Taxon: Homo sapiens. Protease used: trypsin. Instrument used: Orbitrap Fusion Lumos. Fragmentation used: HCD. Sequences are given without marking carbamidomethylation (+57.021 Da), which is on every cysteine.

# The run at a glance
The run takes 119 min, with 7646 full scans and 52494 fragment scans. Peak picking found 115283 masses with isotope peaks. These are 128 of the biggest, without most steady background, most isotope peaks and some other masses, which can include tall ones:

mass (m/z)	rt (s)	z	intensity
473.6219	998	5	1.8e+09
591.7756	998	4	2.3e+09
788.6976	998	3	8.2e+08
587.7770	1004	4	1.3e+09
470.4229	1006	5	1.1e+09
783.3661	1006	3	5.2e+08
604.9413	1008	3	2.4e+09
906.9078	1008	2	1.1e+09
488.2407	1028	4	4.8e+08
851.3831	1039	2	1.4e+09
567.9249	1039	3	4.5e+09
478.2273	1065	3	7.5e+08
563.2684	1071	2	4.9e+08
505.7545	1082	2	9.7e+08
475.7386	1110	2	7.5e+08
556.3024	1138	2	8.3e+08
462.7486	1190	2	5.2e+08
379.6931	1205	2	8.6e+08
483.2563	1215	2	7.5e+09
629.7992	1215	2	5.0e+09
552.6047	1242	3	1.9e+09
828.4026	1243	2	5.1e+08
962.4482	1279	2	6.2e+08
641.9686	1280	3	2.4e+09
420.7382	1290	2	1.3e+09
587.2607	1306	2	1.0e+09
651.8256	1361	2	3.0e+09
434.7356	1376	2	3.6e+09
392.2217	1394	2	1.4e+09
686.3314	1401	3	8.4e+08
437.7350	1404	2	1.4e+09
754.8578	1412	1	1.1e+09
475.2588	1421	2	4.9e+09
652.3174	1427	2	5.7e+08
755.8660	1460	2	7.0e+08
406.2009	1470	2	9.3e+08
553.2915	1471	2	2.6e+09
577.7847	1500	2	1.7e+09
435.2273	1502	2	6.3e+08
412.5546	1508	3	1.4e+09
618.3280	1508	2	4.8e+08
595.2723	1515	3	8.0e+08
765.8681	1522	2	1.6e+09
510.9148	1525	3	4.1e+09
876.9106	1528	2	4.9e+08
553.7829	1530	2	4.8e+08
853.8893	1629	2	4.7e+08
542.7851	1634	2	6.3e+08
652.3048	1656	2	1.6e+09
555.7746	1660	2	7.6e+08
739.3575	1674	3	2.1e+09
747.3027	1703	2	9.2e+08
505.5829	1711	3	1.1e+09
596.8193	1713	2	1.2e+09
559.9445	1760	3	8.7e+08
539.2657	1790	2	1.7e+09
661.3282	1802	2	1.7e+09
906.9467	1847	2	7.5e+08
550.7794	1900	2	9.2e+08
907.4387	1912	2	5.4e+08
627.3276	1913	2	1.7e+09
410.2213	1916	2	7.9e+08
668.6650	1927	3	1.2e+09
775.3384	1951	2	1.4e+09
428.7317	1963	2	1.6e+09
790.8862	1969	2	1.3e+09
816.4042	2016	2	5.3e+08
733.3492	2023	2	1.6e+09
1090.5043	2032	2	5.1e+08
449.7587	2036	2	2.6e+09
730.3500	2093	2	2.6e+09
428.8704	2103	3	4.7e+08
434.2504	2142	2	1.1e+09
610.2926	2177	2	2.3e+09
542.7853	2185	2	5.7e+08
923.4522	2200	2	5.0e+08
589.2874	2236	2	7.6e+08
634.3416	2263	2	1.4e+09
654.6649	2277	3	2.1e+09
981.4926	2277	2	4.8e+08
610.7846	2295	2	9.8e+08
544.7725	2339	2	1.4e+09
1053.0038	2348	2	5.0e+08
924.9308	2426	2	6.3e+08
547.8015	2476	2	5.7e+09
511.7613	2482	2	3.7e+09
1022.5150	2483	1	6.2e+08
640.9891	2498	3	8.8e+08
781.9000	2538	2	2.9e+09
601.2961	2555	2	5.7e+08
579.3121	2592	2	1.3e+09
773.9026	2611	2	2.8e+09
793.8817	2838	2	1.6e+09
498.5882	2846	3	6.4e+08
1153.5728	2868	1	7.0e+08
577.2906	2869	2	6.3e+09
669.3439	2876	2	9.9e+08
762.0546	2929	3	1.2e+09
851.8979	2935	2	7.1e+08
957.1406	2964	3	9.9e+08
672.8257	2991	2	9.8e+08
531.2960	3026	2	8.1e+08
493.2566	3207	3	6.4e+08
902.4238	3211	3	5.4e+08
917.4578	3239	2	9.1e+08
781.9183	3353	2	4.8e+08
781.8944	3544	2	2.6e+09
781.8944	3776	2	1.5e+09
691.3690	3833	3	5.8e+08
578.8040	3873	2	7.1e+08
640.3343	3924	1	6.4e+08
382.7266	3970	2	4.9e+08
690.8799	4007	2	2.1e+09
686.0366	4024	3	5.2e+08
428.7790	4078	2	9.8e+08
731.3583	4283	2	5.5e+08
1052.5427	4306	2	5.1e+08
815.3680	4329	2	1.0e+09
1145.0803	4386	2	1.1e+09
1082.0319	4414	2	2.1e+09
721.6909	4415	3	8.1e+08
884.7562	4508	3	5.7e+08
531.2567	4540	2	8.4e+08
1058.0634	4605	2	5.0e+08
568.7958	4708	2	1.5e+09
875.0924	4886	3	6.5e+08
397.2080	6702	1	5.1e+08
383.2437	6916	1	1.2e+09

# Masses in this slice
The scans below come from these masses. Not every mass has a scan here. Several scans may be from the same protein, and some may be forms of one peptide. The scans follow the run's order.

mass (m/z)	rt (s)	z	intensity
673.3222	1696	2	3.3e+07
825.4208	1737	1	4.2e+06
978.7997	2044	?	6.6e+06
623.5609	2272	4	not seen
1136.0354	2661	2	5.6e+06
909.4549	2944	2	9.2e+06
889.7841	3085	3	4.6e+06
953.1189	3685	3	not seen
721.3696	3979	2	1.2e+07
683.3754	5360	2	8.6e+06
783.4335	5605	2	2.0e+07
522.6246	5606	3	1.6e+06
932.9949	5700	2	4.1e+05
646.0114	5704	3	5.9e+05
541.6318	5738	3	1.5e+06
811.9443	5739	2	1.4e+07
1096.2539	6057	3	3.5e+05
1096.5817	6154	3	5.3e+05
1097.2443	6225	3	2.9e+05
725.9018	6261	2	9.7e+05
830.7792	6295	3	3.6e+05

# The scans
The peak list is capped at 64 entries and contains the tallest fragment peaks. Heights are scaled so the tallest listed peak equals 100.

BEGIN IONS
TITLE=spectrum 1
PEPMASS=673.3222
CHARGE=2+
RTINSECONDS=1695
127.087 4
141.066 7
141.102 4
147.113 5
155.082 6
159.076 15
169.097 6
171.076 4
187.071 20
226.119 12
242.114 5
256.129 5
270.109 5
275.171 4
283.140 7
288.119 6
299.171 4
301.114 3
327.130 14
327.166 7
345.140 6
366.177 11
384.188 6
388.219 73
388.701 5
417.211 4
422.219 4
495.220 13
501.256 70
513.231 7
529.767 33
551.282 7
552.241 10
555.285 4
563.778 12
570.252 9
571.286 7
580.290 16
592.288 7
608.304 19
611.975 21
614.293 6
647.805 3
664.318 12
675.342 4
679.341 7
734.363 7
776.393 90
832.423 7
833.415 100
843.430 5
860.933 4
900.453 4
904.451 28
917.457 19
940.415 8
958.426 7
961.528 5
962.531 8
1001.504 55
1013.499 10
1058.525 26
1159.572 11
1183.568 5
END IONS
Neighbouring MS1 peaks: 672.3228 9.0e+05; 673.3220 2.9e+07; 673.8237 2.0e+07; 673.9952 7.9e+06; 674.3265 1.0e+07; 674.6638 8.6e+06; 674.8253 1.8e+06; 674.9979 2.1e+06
Peak identities:
ion	m/z
y1	147.113
y3	275.171
y4	388.219
y5	551.282
y6	608.304
y7	679.341
y8	776.393
y8(2+)	388.701
y9	833.415
y9(2+)	417.211
y10	904.451
y11	1001.504
y11(2+)	501.256
y12	1058.525
y12(2+)	529.767
y13	1159.572
y13(2+)	580.290
b2	187.071
b3	288.119
b4	345.140
b6	513.231
b7	570.252
b11	958.426
y13-18(2+)	571.286
b3-18	270.109
b4-18	327.130
b6-18	495.220
b7-18	552.241
b11-18	940.415
a2	159.076
p-18(2+)	664.318
internal-GP-28	127.087
internal-PA-28	141.102
internal-GP	155.082
internal-PA	169.097
internal-P[Oxidation]G	171.076
internal-GPA	226.119
internal-P[Oxidation]GA	242.114
internal-TGP	256.129
internal-GPAG	283.140
internal-TGPA	327.166
Best match: GETGPAGPAGYP[Oxidation]GAK (confidence 90%)

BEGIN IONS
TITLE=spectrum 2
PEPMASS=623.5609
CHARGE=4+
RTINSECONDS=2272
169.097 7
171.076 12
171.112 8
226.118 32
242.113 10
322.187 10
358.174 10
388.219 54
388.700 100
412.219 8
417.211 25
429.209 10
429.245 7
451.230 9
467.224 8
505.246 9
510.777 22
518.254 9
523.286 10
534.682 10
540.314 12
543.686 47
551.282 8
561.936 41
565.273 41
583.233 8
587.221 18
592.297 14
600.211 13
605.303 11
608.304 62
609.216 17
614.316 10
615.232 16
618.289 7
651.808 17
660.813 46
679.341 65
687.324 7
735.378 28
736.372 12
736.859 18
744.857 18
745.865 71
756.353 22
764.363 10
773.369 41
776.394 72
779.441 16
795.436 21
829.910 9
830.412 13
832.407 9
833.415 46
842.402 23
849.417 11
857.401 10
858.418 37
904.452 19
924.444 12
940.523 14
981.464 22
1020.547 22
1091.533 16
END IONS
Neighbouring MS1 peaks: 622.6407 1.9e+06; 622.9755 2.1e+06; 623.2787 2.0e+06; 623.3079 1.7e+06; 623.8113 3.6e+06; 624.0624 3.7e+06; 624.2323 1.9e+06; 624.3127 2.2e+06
Peak identities:
ion	m/z
y4	388.219
y5	551.282
y6	608.304
y7	679.341
y8	776.394
y8(2+)	388.700
y9	833.415
y9(2+)	417.211
y10	904.452
b2	171.112
b6	565.273
b8	735.378
b16(2+)	745.865
b18(2+)	829.910
b19(2+)	858.418
b9-18	830.412
b16-18(2+)	736.859
b19-18(2+)	849.417
internal-PA	169.097
internal-P[Oxidation]G	171.076
internal-GPA	226.118
internal-P[Oxidation]GA	242.113
internal-P[Oxidation]GP[Oxidation]K	412.219
internal-PAGPAG	451.230
Best match: GIP[Oxidation]GSHGLP[Oxidation]GP[Oxidation]KGETGPAGPAGYP[Oxidation]GAK (confidence 35%)

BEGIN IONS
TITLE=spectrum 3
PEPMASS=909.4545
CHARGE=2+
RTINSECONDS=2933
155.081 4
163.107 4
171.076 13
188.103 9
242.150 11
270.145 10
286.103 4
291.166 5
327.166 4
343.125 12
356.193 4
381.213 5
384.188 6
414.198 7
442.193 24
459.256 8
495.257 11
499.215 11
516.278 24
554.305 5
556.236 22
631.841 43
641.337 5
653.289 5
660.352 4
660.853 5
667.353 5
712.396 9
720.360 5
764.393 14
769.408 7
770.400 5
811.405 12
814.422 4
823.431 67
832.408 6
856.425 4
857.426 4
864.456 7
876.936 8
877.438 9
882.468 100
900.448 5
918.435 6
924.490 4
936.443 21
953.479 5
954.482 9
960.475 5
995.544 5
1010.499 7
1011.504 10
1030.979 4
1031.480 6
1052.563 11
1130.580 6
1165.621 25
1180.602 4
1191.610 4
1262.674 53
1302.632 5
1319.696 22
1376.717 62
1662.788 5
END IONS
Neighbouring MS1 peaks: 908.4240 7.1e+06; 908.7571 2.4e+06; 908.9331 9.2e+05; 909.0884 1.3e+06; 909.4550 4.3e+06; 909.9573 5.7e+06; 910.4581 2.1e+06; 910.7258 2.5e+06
Peak identities: nothing assigned
Best match: unknown

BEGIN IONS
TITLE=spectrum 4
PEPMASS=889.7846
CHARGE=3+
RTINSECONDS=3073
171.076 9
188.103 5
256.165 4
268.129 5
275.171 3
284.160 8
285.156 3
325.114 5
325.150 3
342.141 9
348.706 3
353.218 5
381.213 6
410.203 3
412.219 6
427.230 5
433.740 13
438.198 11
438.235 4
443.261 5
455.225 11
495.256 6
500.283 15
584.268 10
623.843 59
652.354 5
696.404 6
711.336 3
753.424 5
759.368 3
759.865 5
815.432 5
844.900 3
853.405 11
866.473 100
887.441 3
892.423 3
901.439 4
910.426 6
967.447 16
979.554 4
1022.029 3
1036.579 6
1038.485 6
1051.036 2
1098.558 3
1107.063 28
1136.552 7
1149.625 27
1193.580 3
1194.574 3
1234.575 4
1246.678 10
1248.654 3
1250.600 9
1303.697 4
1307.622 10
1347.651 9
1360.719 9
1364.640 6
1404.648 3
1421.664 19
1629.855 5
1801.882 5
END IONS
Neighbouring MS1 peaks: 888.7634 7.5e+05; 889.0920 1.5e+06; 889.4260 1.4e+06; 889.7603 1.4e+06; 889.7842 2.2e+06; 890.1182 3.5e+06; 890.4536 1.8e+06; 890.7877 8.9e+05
Peak identities:
ion	m/z
y3	275.171
y5	443.261
y6	500.283
y8	696.404
y8(2+)	348.706
y9	753.424
y10	866.473
y10(2+)	433.740
y11	979.554
y12	1036.579
y13	1149.625
y14	1246.678
y14(2+)	623.843
y15	1303.697
y15(2+)	652.354
y16	1360.719
y19	1629.855
y19(2+)	815.432
y23(2+)	1022.029
y25(2+)	1107.063
b4	342.141
b5	455.225
b11	1038.485
b14	1307.622
b15	1364.640
b16	1421.664
b16(2+)	711.336
b17(2+)	759.865
b19(2+)	844.900
b20	1801.882
b20(2+)	901.439
y25-17(2+)	1098.558
b4-17	325.114
b5-17	438.198
b16-17	1404.648
a5	427.230
internal-P[Oxidation]G	171.076
internal-GPP[Oxidation]	268.129
internal-P[Oxidation]GL	284.160
internal-GGPP[Oxidation]	325.150
internal-PP[Oxidation]GL	381.213
internal-P[Oxidation]GP[Oxidation]K	412.219
internal-P[Oxidation]GP[Oxidation]KGD	584.268
Best match: GNP[Oxidation]GLP[Oxidation]GP[Oxidation]KGDP[Oxidation]GVGGPP[Oxidation]GLP[Oxidation]GPVGPAGAK (confidence 70%)

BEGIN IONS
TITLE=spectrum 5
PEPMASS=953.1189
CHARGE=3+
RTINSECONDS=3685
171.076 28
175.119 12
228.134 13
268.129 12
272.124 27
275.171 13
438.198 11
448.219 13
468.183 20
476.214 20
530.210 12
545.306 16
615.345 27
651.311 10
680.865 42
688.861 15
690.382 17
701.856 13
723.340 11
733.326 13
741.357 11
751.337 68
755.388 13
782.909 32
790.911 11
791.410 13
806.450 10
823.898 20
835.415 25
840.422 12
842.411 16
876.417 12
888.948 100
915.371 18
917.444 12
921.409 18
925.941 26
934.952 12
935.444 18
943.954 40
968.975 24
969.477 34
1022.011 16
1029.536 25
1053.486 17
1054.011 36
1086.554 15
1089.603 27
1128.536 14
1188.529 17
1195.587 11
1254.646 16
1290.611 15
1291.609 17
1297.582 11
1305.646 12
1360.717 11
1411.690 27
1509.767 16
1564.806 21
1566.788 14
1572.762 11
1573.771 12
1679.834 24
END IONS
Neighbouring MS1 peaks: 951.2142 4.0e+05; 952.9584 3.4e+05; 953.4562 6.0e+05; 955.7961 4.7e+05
Peak identities:
ion	m/z
y6	690.382
y12	1305.646
y13(2+)	701.856
y15	1572.762
y16(2+)	835.415
y19(2+)	968.975
y21(2+)	1054.011
y24(2+)	1195.587
b5	468.183
b8	751.337
b10	921.409
b13	1188.529
y21-64(2+)	1022.011
b8-18	733.326
a8	723.340
internal-P[Oxidation]GP	268.129
internal-P[Oxidation]GPP[Oxidation]G	438.198
y19(2+) M+1	969.477
y15 M+1	1573.771
Best match: GHSGEP[Oxidation]GLP[Oxidation]GPP[Oxidation]GPP[Oxidation]GPP[Oxidation]GQAVM[Oxidation]PEGFIK (confidence 35%)

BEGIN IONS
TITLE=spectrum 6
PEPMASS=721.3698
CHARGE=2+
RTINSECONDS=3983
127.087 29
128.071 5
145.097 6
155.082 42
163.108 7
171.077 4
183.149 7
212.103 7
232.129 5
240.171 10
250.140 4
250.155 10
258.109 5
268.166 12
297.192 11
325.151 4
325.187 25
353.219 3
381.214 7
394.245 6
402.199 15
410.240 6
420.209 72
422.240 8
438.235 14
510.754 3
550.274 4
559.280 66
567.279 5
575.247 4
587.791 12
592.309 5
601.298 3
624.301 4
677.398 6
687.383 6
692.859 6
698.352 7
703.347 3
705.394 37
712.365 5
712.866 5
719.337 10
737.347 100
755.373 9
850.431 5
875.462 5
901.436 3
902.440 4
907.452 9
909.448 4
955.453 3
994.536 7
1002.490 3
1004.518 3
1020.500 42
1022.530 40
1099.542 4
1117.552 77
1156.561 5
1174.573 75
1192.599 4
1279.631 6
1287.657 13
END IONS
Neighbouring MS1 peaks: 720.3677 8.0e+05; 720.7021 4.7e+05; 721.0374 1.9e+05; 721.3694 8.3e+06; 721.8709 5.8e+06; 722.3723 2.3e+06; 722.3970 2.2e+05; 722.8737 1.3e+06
Peak identities: nothing assigned
Best match: unidentified

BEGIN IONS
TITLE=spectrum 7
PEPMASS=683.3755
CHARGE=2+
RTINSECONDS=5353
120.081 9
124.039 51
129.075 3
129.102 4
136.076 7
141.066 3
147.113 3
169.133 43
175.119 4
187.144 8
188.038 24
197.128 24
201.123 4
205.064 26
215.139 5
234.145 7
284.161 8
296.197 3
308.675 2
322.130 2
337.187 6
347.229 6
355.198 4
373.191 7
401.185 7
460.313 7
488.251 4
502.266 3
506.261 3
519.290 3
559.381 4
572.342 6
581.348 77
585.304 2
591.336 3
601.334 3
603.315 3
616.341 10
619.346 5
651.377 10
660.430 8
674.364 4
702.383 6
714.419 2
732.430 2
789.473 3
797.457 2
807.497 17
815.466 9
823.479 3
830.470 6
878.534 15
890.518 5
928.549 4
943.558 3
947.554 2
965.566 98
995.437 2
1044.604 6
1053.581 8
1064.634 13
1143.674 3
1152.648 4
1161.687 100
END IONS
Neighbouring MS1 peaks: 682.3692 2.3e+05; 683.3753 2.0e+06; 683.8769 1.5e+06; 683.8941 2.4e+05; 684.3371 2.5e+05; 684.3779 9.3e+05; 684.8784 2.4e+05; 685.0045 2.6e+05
Peak identities:
ion	m/z
y1	147.113
y2	234.145
y3	347.229
y4	460.313
y5	559.381
y6	660.430
y7	807.497
y8	878.534
y9	965.566
y10	1064.634
y11	1161.687
y11(2+)	581.348
b2	205.064
b4	401.185
y1-18	129.102
y9-18	947.554
y11-18	1143.674
y11-18(2+)	572.342
b2-64	141.066
b4-64	337.187
a4	373.191
p-64(2+)	651.377
internal-PV-28	169.133
internal-PV	197.128
internal-TV	201.123
internal-PVS	284.161
internal-PVSA	355.198
internal-PVSAF	502.266
internal-PVSAFT	603.315
F immonium	120.081
Best match: GM[Oxidation]PVSAFTVILSK (confidence 99%)

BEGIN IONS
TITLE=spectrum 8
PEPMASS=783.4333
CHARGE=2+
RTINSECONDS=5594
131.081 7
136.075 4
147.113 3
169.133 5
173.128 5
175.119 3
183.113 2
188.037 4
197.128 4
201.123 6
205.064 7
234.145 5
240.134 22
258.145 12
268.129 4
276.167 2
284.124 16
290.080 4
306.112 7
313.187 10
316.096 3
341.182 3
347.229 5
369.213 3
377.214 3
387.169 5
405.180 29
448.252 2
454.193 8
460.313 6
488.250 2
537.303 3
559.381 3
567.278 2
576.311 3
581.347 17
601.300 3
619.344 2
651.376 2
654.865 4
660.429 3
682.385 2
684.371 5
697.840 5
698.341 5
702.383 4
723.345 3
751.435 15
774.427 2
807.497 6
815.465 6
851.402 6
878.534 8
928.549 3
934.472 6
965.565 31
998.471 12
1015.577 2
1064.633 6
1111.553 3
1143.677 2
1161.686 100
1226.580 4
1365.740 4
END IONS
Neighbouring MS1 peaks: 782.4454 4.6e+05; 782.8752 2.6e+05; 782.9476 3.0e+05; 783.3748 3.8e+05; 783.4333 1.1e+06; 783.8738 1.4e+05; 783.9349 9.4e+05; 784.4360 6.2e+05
Compared with scan 7, this peptide measures about 200.12 Da heavier. Shared peaks include scan 7's y5, y6, y7, y8, y9, y10, y11 and y11(2+). Moved by the same mass: scan 7's b2 to 405.180 (b4 here), b4 to 601.300 (b6 here).
Peak identities:
ion	m/z
y1	147.113
y2	234.145
y3	347.229
y4	460.313
y5	559.381
y6	660.429
y7	807.497
y8	878.534
y9	965.565
y10	1064.633
y11	1161.686
y11(2+)	581.347
y12(2+)	654.865
y13	1365.740
b2	201.123
b3	258.145
b4	405.180
b6	601.300
y11-18	1143.677
b2-18	183.113
b3-18	240.134
b4-64	341.182
b4-18	387.169
b6-64	537.303
a2	173.128
p-64(2+)	751.435
p-18(2+)	774.427
internal-PV-28	169.133
internal-PV	197.128
internal-GM[Oxidation]	205.064
internal-TGM[Oxidation]	306.112
Best match: VTGM[Oxidation]PVSAFTVILSK (confidence 99%)

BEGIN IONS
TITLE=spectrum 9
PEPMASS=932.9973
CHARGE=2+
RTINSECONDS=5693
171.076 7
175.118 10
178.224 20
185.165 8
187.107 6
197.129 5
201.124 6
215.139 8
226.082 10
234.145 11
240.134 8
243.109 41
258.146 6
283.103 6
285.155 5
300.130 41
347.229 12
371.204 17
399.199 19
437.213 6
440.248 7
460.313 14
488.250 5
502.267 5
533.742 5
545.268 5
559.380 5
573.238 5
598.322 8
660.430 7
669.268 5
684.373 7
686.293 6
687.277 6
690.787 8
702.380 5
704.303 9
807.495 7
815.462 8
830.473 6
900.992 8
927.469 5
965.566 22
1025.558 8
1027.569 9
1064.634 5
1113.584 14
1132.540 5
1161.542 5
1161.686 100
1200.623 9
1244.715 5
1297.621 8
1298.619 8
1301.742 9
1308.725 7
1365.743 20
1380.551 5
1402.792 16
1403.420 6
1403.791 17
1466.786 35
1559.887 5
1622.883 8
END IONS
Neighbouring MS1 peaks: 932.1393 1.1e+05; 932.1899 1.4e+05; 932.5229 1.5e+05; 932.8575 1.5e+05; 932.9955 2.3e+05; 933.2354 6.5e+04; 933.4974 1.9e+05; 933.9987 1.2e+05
Relative to scan 8, this peptide measures about 299.13 Da heavier. Shared peaks include scan 8's y4, y5, y6, y7, y9, y10, y11 and y13. Moved by the same mass: scan 8's b4 to 704.303 (b7 here).
Peak identities:
ion	m/z
y2	234.145
y3	347.229
y4	460.313
y5	559.380
y6	660.430
y7	807.495
y9	965.566
y10	1064.634
y11	1161.686
y12	1308.725
y13	1365.743
y14	1466.786
y16	1622.883
b2	243.109
b3	300.130
b4	399.199
b7	704.303
y13-64	1301.742
y14-64	1402.792
b2-17	226.082
b3-17	283.103
b7-18	686.293
b7-17	687.277
a4	371.204
p-64(2+)	900.992
internal-VS	187.107
internal-PV	197.129
internal-VT	201.124
internal-GVT-18	240.134
internal-GVT	258.146
internal-QGV	285.155
internal-PVSAF	502.267
y14-64 M+1	1403.791
Best match: NQGVTGM[Oxidation]PVSAFTVILSK (confidence 99%)

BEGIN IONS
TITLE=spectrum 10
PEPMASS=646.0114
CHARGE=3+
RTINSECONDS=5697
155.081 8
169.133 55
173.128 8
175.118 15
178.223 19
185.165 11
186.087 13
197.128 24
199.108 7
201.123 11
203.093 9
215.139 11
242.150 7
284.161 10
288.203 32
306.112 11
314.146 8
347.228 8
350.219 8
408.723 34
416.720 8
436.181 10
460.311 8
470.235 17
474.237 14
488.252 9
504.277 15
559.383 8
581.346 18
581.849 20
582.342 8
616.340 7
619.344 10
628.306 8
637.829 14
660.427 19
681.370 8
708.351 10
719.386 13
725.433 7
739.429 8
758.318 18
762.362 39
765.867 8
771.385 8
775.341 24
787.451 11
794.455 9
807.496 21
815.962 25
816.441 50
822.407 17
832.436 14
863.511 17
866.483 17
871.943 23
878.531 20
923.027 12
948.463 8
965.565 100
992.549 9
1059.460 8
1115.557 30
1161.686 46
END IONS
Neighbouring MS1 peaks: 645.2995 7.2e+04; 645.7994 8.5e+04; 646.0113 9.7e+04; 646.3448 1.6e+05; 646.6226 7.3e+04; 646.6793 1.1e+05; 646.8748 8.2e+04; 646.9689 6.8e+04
Compared with scan 9, the neutral mass is about 71.03 Da heavier. Shared peaks include that scan's y3, y4, y5, y6, y7, y9 and y11. Shifted by that mass: that scan's b2 to 314.146 (b3 here), b4 to 470.235 (b5 here), b7 to 775.341 (b8 here).
Peak identities:
ion	m/z
y3	347.228
y4	460.311
y5	559.383
y6	660.427
y7	807.496
y8	878.531
y9	965.565
y11	1161.686
y11(2+)	581.346
b2	186.087
b3	314.146
b5	470.235
b7	628.306
b8	775.341
b8-17	758.318
internal-PVS	284.161
internal-TGM[Oxidation]	306.112
y11(2+) M+1	581.849
Best match: ANQGVTGM[Oxidation]PVSAFTVILSK (confidence 99%)

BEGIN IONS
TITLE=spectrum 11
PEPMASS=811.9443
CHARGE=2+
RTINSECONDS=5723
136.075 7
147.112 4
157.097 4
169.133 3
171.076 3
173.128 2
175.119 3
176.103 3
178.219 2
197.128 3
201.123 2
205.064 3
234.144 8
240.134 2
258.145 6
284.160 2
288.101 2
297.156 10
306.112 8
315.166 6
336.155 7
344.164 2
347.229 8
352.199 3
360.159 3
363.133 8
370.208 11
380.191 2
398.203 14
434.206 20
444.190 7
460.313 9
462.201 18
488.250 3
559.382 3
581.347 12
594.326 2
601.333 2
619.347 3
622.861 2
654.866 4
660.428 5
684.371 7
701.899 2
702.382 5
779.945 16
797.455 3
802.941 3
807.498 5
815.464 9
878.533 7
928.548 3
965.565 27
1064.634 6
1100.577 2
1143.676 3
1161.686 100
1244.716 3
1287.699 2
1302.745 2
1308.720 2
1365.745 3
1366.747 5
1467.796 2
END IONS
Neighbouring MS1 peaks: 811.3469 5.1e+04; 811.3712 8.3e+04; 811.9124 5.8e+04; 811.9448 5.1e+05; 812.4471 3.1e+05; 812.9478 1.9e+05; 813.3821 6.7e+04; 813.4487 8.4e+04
Compared with scan 8, this peptide measures about 57.02 Da heavier. Recurring here: scan 8's y7, y8, y9, y10, y11, y11(2+), y12(2+) and y13. Shifted by that mass: scan 8's b2 to 258.145 (b3 here), b3 to 315.166 (b4 here), b4 to 462.201 (b5 here).
Peak identities:
ion	m/z
y1	147.112
y2	234.144
y3	347.229
y4	460.313
y5	559.382
y6	660.428
y7	807.498
y8	878.533
y9	965.565
y10	1064.634
y11	1161.686
y11(2+)	581.347
y12	1308.720
y12(2+)	654.866
y13	1365.745
b2	157.097
b3	258.145
b4	315.166
b5	462.201
y11-18	1143.676
y12-64	1244.716
y12-64(2+)	622.861
b3-18	240.134
b4-18	297.156
b5-64	398.203
b5-18	444.190
b7-64	594.326
a5	434.206
p-64(2+)	779.945
p-18(2+)	802.941
internal-PV-28	169.133
internal-VT-28	173.128
internal-PV	197.128
internal-VT	201.123
internal-GM[Oxidation]	205.064
internal-PVS	284.160
internal-TGM[Oxidation]-18	288.101
internal-TGM[Oxidation]	306.112
internal-M[Oxidation]PV	344.164
y13 M+1	1366.747
Best match: GVTGM[Oxidation]PVSAFTVILSK (confidence 99%)

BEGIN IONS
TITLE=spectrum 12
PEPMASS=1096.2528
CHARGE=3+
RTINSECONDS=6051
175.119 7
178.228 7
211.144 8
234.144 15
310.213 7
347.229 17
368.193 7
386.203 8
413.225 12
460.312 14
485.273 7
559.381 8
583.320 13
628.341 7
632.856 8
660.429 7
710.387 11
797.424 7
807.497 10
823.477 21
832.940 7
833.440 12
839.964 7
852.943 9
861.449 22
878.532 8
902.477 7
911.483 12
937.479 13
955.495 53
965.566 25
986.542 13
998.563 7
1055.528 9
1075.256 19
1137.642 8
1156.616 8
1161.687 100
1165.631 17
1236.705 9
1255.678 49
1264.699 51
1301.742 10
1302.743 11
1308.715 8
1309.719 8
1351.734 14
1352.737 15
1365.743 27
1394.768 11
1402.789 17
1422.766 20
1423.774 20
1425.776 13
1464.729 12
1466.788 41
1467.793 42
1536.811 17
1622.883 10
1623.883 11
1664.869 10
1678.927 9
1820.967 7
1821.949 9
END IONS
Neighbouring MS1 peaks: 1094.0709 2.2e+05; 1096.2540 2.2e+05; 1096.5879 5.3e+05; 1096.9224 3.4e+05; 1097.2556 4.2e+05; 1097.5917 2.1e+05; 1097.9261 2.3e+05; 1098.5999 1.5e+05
Against scan 10, the neutral mass is about 1350.72 Da heavier. Shared peaks include scan 10's y3, y4, y5, y6, y7, y8, y9 and y11. Shifted by that mass: scan 10's b2 to 1536.811 (b16 here), b3 to 1664.869 (b17 here), b5 to 1820.967 (b19 here).
Peak identities:
ion	m/z
y2	234.144
y3	347.229
y4	460.312
y5	559.381
y6	660.429
y7	807.497
y8	878.532
y9	965.566
y11	1161.687
y12	1308.715
y13	1365.743
y14	1466.788
y16	1622.883
b4	413.225
b7	710.387
b8	797.424
b10	955.495
b12	1165.631
b12(2+)	583.320
b13	1264.699
b13(2+)	632.856
b14	1351.734
b15	1422.766
b16	1536.811
b17	1664.869
b17(2+)	832.940
b18(2+)	861.449
b19	1820.967
y13-64	1301.742
y14-64	1402.789
b10-18	937.479
b18-17(2+)	852.943
b19-17(2+)	902.477
a12	1137.642
a13	1236.705
a15	1394.768
internal-PL	211.144
internal-PLV	310.213
internal-QGVT	386.203
b17(2+) M+1	833.440
y13-64 M+1	1302.743
y12 M+1	1309.719
b14 M+1	1352.737
b15 M+1	1423.774
y14 M+1	1467.793
y16 M+1	1623.883
Best match: AGQRPSLSGTPLVSANQGVTGM[Oxidation]PVSAFTVILSK (confidence 99%)

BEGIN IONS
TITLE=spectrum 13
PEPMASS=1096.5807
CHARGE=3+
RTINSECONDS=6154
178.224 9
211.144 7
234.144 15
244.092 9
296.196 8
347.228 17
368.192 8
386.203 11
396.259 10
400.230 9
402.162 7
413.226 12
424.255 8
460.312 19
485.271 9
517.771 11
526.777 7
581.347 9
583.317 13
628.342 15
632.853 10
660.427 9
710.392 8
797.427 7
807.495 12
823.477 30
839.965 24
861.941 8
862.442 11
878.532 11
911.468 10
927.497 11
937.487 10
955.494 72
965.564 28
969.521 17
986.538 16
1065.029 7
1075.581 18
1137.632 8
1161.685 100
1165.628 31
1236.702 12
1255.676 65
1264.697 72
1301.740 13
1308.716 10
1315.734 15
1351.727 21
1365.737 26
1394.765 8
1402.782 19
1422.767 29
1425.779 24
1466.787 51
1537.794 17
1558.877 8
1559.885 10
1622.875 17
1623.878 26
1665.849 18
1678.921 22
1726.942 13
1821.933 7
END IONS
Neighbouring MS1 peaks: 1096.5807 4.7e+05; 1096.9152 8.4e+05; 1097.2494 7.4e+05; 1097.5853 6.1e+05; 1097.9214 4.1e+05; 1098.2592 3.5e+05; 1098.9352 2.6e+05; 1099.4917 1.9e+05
Relative to scan 12, this peptide measures about 0.98 Da heavier. The peaks in common include scan 12's y7, y8, y9, y11, y12, y13, y14 and y16. Shifted by that mass, divided by the ion's charge: scan 12's b16 to 1537.794, b17 to 1665.849, b18(2+) to 861.941, b19 to 1821.933.
Peak identities:
ion	m/z
y2	234.144
y3	347.228
y4	460.312
y6	660.427
y7	807.495
y8	878.532
y9	965.564
y11	1161.685
y11(2+)	581.347
y12	1308.716
y13	1365.737
y14	1466.787
y16	1622.875
b4	413.226
b7	710.392
b8	797.427
b10	955.494
b11(2+)	526.777
b12	1165.628
b12(2+)	583.317
b13	1264.697
b13(2+)	632.853
b14	1351.727
b15	1422.767
b16	1537.794
b17	1665.849
b18(2+)	861.941
b19	1821.933
b19(2+)	911.468
y13-64	1301.740
y14-64	1402.782
y16-64	1558.877
b10-18	937.487
b11-18(2+)	517.771
a10	927.497
a12	1137.632
a13	1236.702
a15	1394.765
internal-PL	211.144
internal-N[Deamidated]Q	244.092
internal-QGVT	386.203
internal-SAN[Deamidated]Q	402.162
b18(2+) M+1	862.442
y16-64 M+1	1559.885
y16 M+1	1623.878
Best match: AGQRPSLSGTPLVSAN[Deamidated]QGVTGM[Oxidation]PVSAFTVILSK (confidence 90%); AGQRPSLSGTPLVSANQ[Deamidated]GVTGM[Oxidation]PVSAFTVILSK (confidence 10%)

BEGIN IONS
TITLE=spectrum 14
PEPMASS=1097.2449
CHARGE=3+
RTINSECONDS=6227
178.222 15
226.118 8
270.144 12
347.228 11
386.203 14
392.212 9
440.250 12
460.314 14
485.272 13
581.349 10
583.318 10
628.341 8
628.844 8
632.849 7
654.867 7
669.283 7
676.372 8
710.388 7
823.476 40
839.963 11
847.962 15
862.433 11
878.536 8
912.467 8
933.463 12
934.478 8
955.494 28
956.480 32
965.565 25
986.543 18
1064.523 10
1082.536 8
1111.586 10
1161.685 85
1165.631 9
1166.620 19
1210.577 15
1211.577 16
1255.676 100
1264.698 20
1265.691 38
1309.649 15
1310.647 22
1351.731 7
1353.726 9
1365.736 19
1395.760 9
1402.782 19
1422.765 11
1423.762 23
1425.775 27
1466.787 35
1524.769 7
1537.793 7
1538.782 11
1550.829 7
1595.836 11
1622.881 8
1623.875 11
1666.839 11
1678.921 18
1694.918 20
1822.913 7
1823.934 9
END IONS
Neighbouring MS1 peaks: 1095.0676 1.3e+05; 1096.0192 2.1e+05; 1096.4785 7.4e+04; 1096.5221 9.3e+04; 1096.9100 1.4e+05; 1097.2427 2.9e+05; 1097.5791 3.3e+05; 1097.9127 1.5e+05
Peak identities:
ion	m/z
y3	347.228
y4	460.314
y8	878.536
y9	965.565
y11	1161.685
y11(2+)	581.349
y12(2+)	654.867
y13	1365.736
y14	1466.787
y16	1622.881
b7	710.388
b10	955.494
b12	1165.631
b12(2+)	583.318
b13	1264.698
b13(2+)	632.849
b14	1351.731
b14(2+)	676.372
b15	1422.765
b16	1537.793
y14-64	1402.782
internal-QGVT	386.203
b13 M+1	1265.691
b15 M+1	1423.762
y16 M+1	1623.875
Best match: AGQRPSLSGTPLVSAN[Deamidated]QGVTGM[Oxidation]PVSAFTVILSK at M+2 (confidence 85%)

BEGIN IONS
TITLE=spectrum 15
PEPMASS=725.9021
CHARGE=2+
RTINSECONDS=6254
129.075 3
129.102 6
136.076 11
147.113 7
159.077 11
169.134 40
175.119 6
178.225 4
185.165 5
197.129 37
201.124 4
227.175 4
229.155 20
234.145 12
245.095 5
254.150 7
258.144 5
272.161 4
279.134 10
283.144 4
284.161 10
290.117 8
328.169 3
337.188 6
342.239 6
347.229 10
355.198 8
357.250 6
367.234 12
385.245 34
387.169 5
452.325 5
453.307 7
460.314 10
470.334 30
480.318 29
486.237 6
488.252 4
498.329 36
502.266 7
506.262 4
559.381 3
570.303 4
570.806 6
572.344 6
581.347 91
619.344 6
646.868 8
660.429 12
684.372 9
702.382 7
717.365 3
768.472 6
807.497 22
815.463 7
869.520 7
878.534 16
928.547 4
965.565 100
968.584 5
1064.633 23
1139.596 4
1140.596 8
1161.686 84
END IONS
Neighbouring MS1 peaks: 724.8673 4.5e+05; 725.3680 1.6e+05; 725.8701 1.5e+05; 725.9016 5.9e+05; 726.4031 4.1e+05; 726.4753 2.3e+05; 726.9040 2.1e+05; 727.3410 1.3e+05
Against scan 7, this peptide measures about 85.05 Da heavier. Recurring here: that scan's y5, y6, y7, y8, y9, y10, y11 and y11(2+). Shifted by that mass: scan 7's b2 to 290.117 (b3 here), b4 to 486.237 (b5 here).
Peak identities:
ion	m/z
y1	147.113
y2	234.145
y3	347.229
y4	460.314
y5	559.381
y6	660.429
y7	807.497
y8	878.534
y9	965.565
y10	1064.633
y11	1161.686
y11(2+)	581.347
y12(2+)	646.868
b2	159.077
b3	290.117
b4	387.169
b5	486.237
y1-18	129.102
y11-18(2+)	572.344
internal-PV-28	169.134
internal-PV	197.129
internal-TV	201.124
internal-IL	227.175
internal-VSA	258.144
internal-PVS	284.161
internal-MPV	328.169
internal-PVSA	355.198
internal-PVSAF	502.266
Best match: TGMPVSAFTVILSK (confidence 99%)

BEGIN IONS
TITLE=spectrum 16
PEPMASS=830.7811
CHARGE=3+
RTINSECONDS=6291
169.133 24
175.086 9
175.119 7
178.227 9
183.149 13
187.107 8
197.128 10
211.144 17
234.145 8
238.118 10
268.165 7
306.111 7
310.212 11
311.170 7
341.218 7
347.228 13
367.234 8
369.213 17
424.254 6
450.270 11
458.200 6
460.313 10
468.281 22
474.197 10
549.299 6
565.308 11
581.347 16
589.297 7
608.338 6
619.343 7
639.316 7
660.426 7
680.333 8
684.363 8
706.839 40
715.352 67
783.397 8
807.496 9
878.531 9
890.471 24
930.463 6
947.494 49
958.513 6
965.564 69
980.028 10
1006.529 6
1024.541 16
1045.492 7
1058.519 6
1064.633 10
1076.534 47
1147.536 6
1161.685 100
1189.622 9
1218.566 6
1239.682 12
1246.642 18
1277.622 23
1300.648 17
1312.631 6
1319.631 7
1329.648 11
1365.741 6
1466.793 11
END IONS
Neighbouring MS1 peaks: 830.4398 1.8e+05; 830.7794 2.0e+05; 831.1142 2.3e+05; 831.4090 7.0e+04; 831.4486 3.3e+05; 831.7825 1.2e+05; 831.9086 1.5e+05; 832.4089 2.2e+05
Compared with scan 10, this peptide measures about 554.31 Da heavier. Recurring here: that scan's y3, y4, y6, y7, y8, y9, y11 and y11(2+). Moved by the same mass: scan 10's b5 to 1024.541 (b11 here), b8 to 1329.648 (b14 here).
Peak identities:
ion	m/z
y2	234.145
y3	347.228
y4	460.313
y6	660.426
y7	807.496
y8	878.531
y9	965.564
y10	1064.633
y11	1161.685
y11(2+)	581.347
y13	1365.741
y14	1466.793
b4	369.213
b5	468.281
b11	1024.541
b14	1329.648
b3-18	238.118
b5-18	450.270
b7-18	608.338
b11-18	1006.529
a4	341.218
internal-TGM[Oxidation]	306.111
internal-PLV	310.212
Best match: GTPLVSANQGVTGM[Oxidation]PVSAFTVILSK (confidence 99%)

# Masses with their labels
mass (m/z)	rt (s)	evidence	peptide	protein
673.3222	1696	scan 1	GETGPAGPAGYP[Oxidation]GAK	COL10A1
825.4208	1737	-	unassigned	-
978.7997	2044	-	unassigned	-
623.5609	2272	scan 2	GIP[Oxidation]GSHGLP[Oxidation]GP[Oxidation]KGETGPAGPAGYP[Oxidation]GAK (only a guess)	COL10A1, if the peptide is right
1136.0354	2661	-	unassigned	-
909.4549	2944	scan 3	unassigned	-
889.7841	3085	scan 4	GNP[Oxidation]GLP[Oxidation]GP[Oxidation]KGDP[Oxidation]GVGGPP[Oxidation]GLP[Oxidation]GPVGPAGAK (uncertain)	COL10A1, if the peptide is right
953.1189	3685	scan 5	GHSGEP[Oxidation]GLP[Oxidation]GPP[Oxidation]GPP[Oxidation]GPP[Oxidation]GQAVM[Oxidation]PEGFIK (only a guess)	COL10A1, if the peptide is right
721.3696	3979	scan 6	unassigned	-
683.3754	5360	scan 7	GM[Oxidation]PVSAFTVILSK	COL10A1
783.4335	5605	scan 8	VTGM[Oxidation]PVSAFTVILSK	COL10A1
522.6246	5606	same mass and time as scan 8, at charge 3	VTGM[Oxidation]PVSAFTVILSK	COL10A1
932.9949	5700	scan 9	NQGVTGM[Oxidation]PVSAFTVILSK	COL10A1
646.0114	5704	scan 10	ANQGVTGM[Oxidation]PVSAFTVILSK	COL10A1
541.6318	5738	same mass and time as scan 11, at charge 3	GVTGM[Oxidation]PVSAFTVILSK	COL10A1
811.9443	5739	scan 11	GVTGM[Oxidation]PVSAFTVILSK	COL10A1
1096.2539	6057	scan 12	AGQRPSLSGTPLVSANQGVTGM[Oxidation]PVSAFTVILSK	COL10A1
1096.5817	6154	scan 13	AGQRPSLSGTPLVSAN[Deamidated]QGVTGM[Oxidation]PVSAFTVILSK (site uncertain)	COL10A1
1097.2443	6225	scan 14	AGQRPSLSGTPLVSAN[Deamidated]QGVTGM[Oxidation]PVSAFTVILSK at M+2	COL10A1
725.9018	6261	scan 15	TGMPVSAFTVILSK	COL10A1
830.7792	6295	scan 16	GTPLVSANQGVTGM[Oxidation]PVSAFTVILSK	COL10A1

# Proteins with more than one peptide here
- Scans 1, 7, 8, 9, 10, 11, 12, 13, 14, 15 and 16: 9 peptides of Collagen alpha-1(X) chain (COL10A1, Q03692). These scans cover residues 362-376 and 528-560 of its 680 residues. Scans 2, 4 and 5 may belong here too.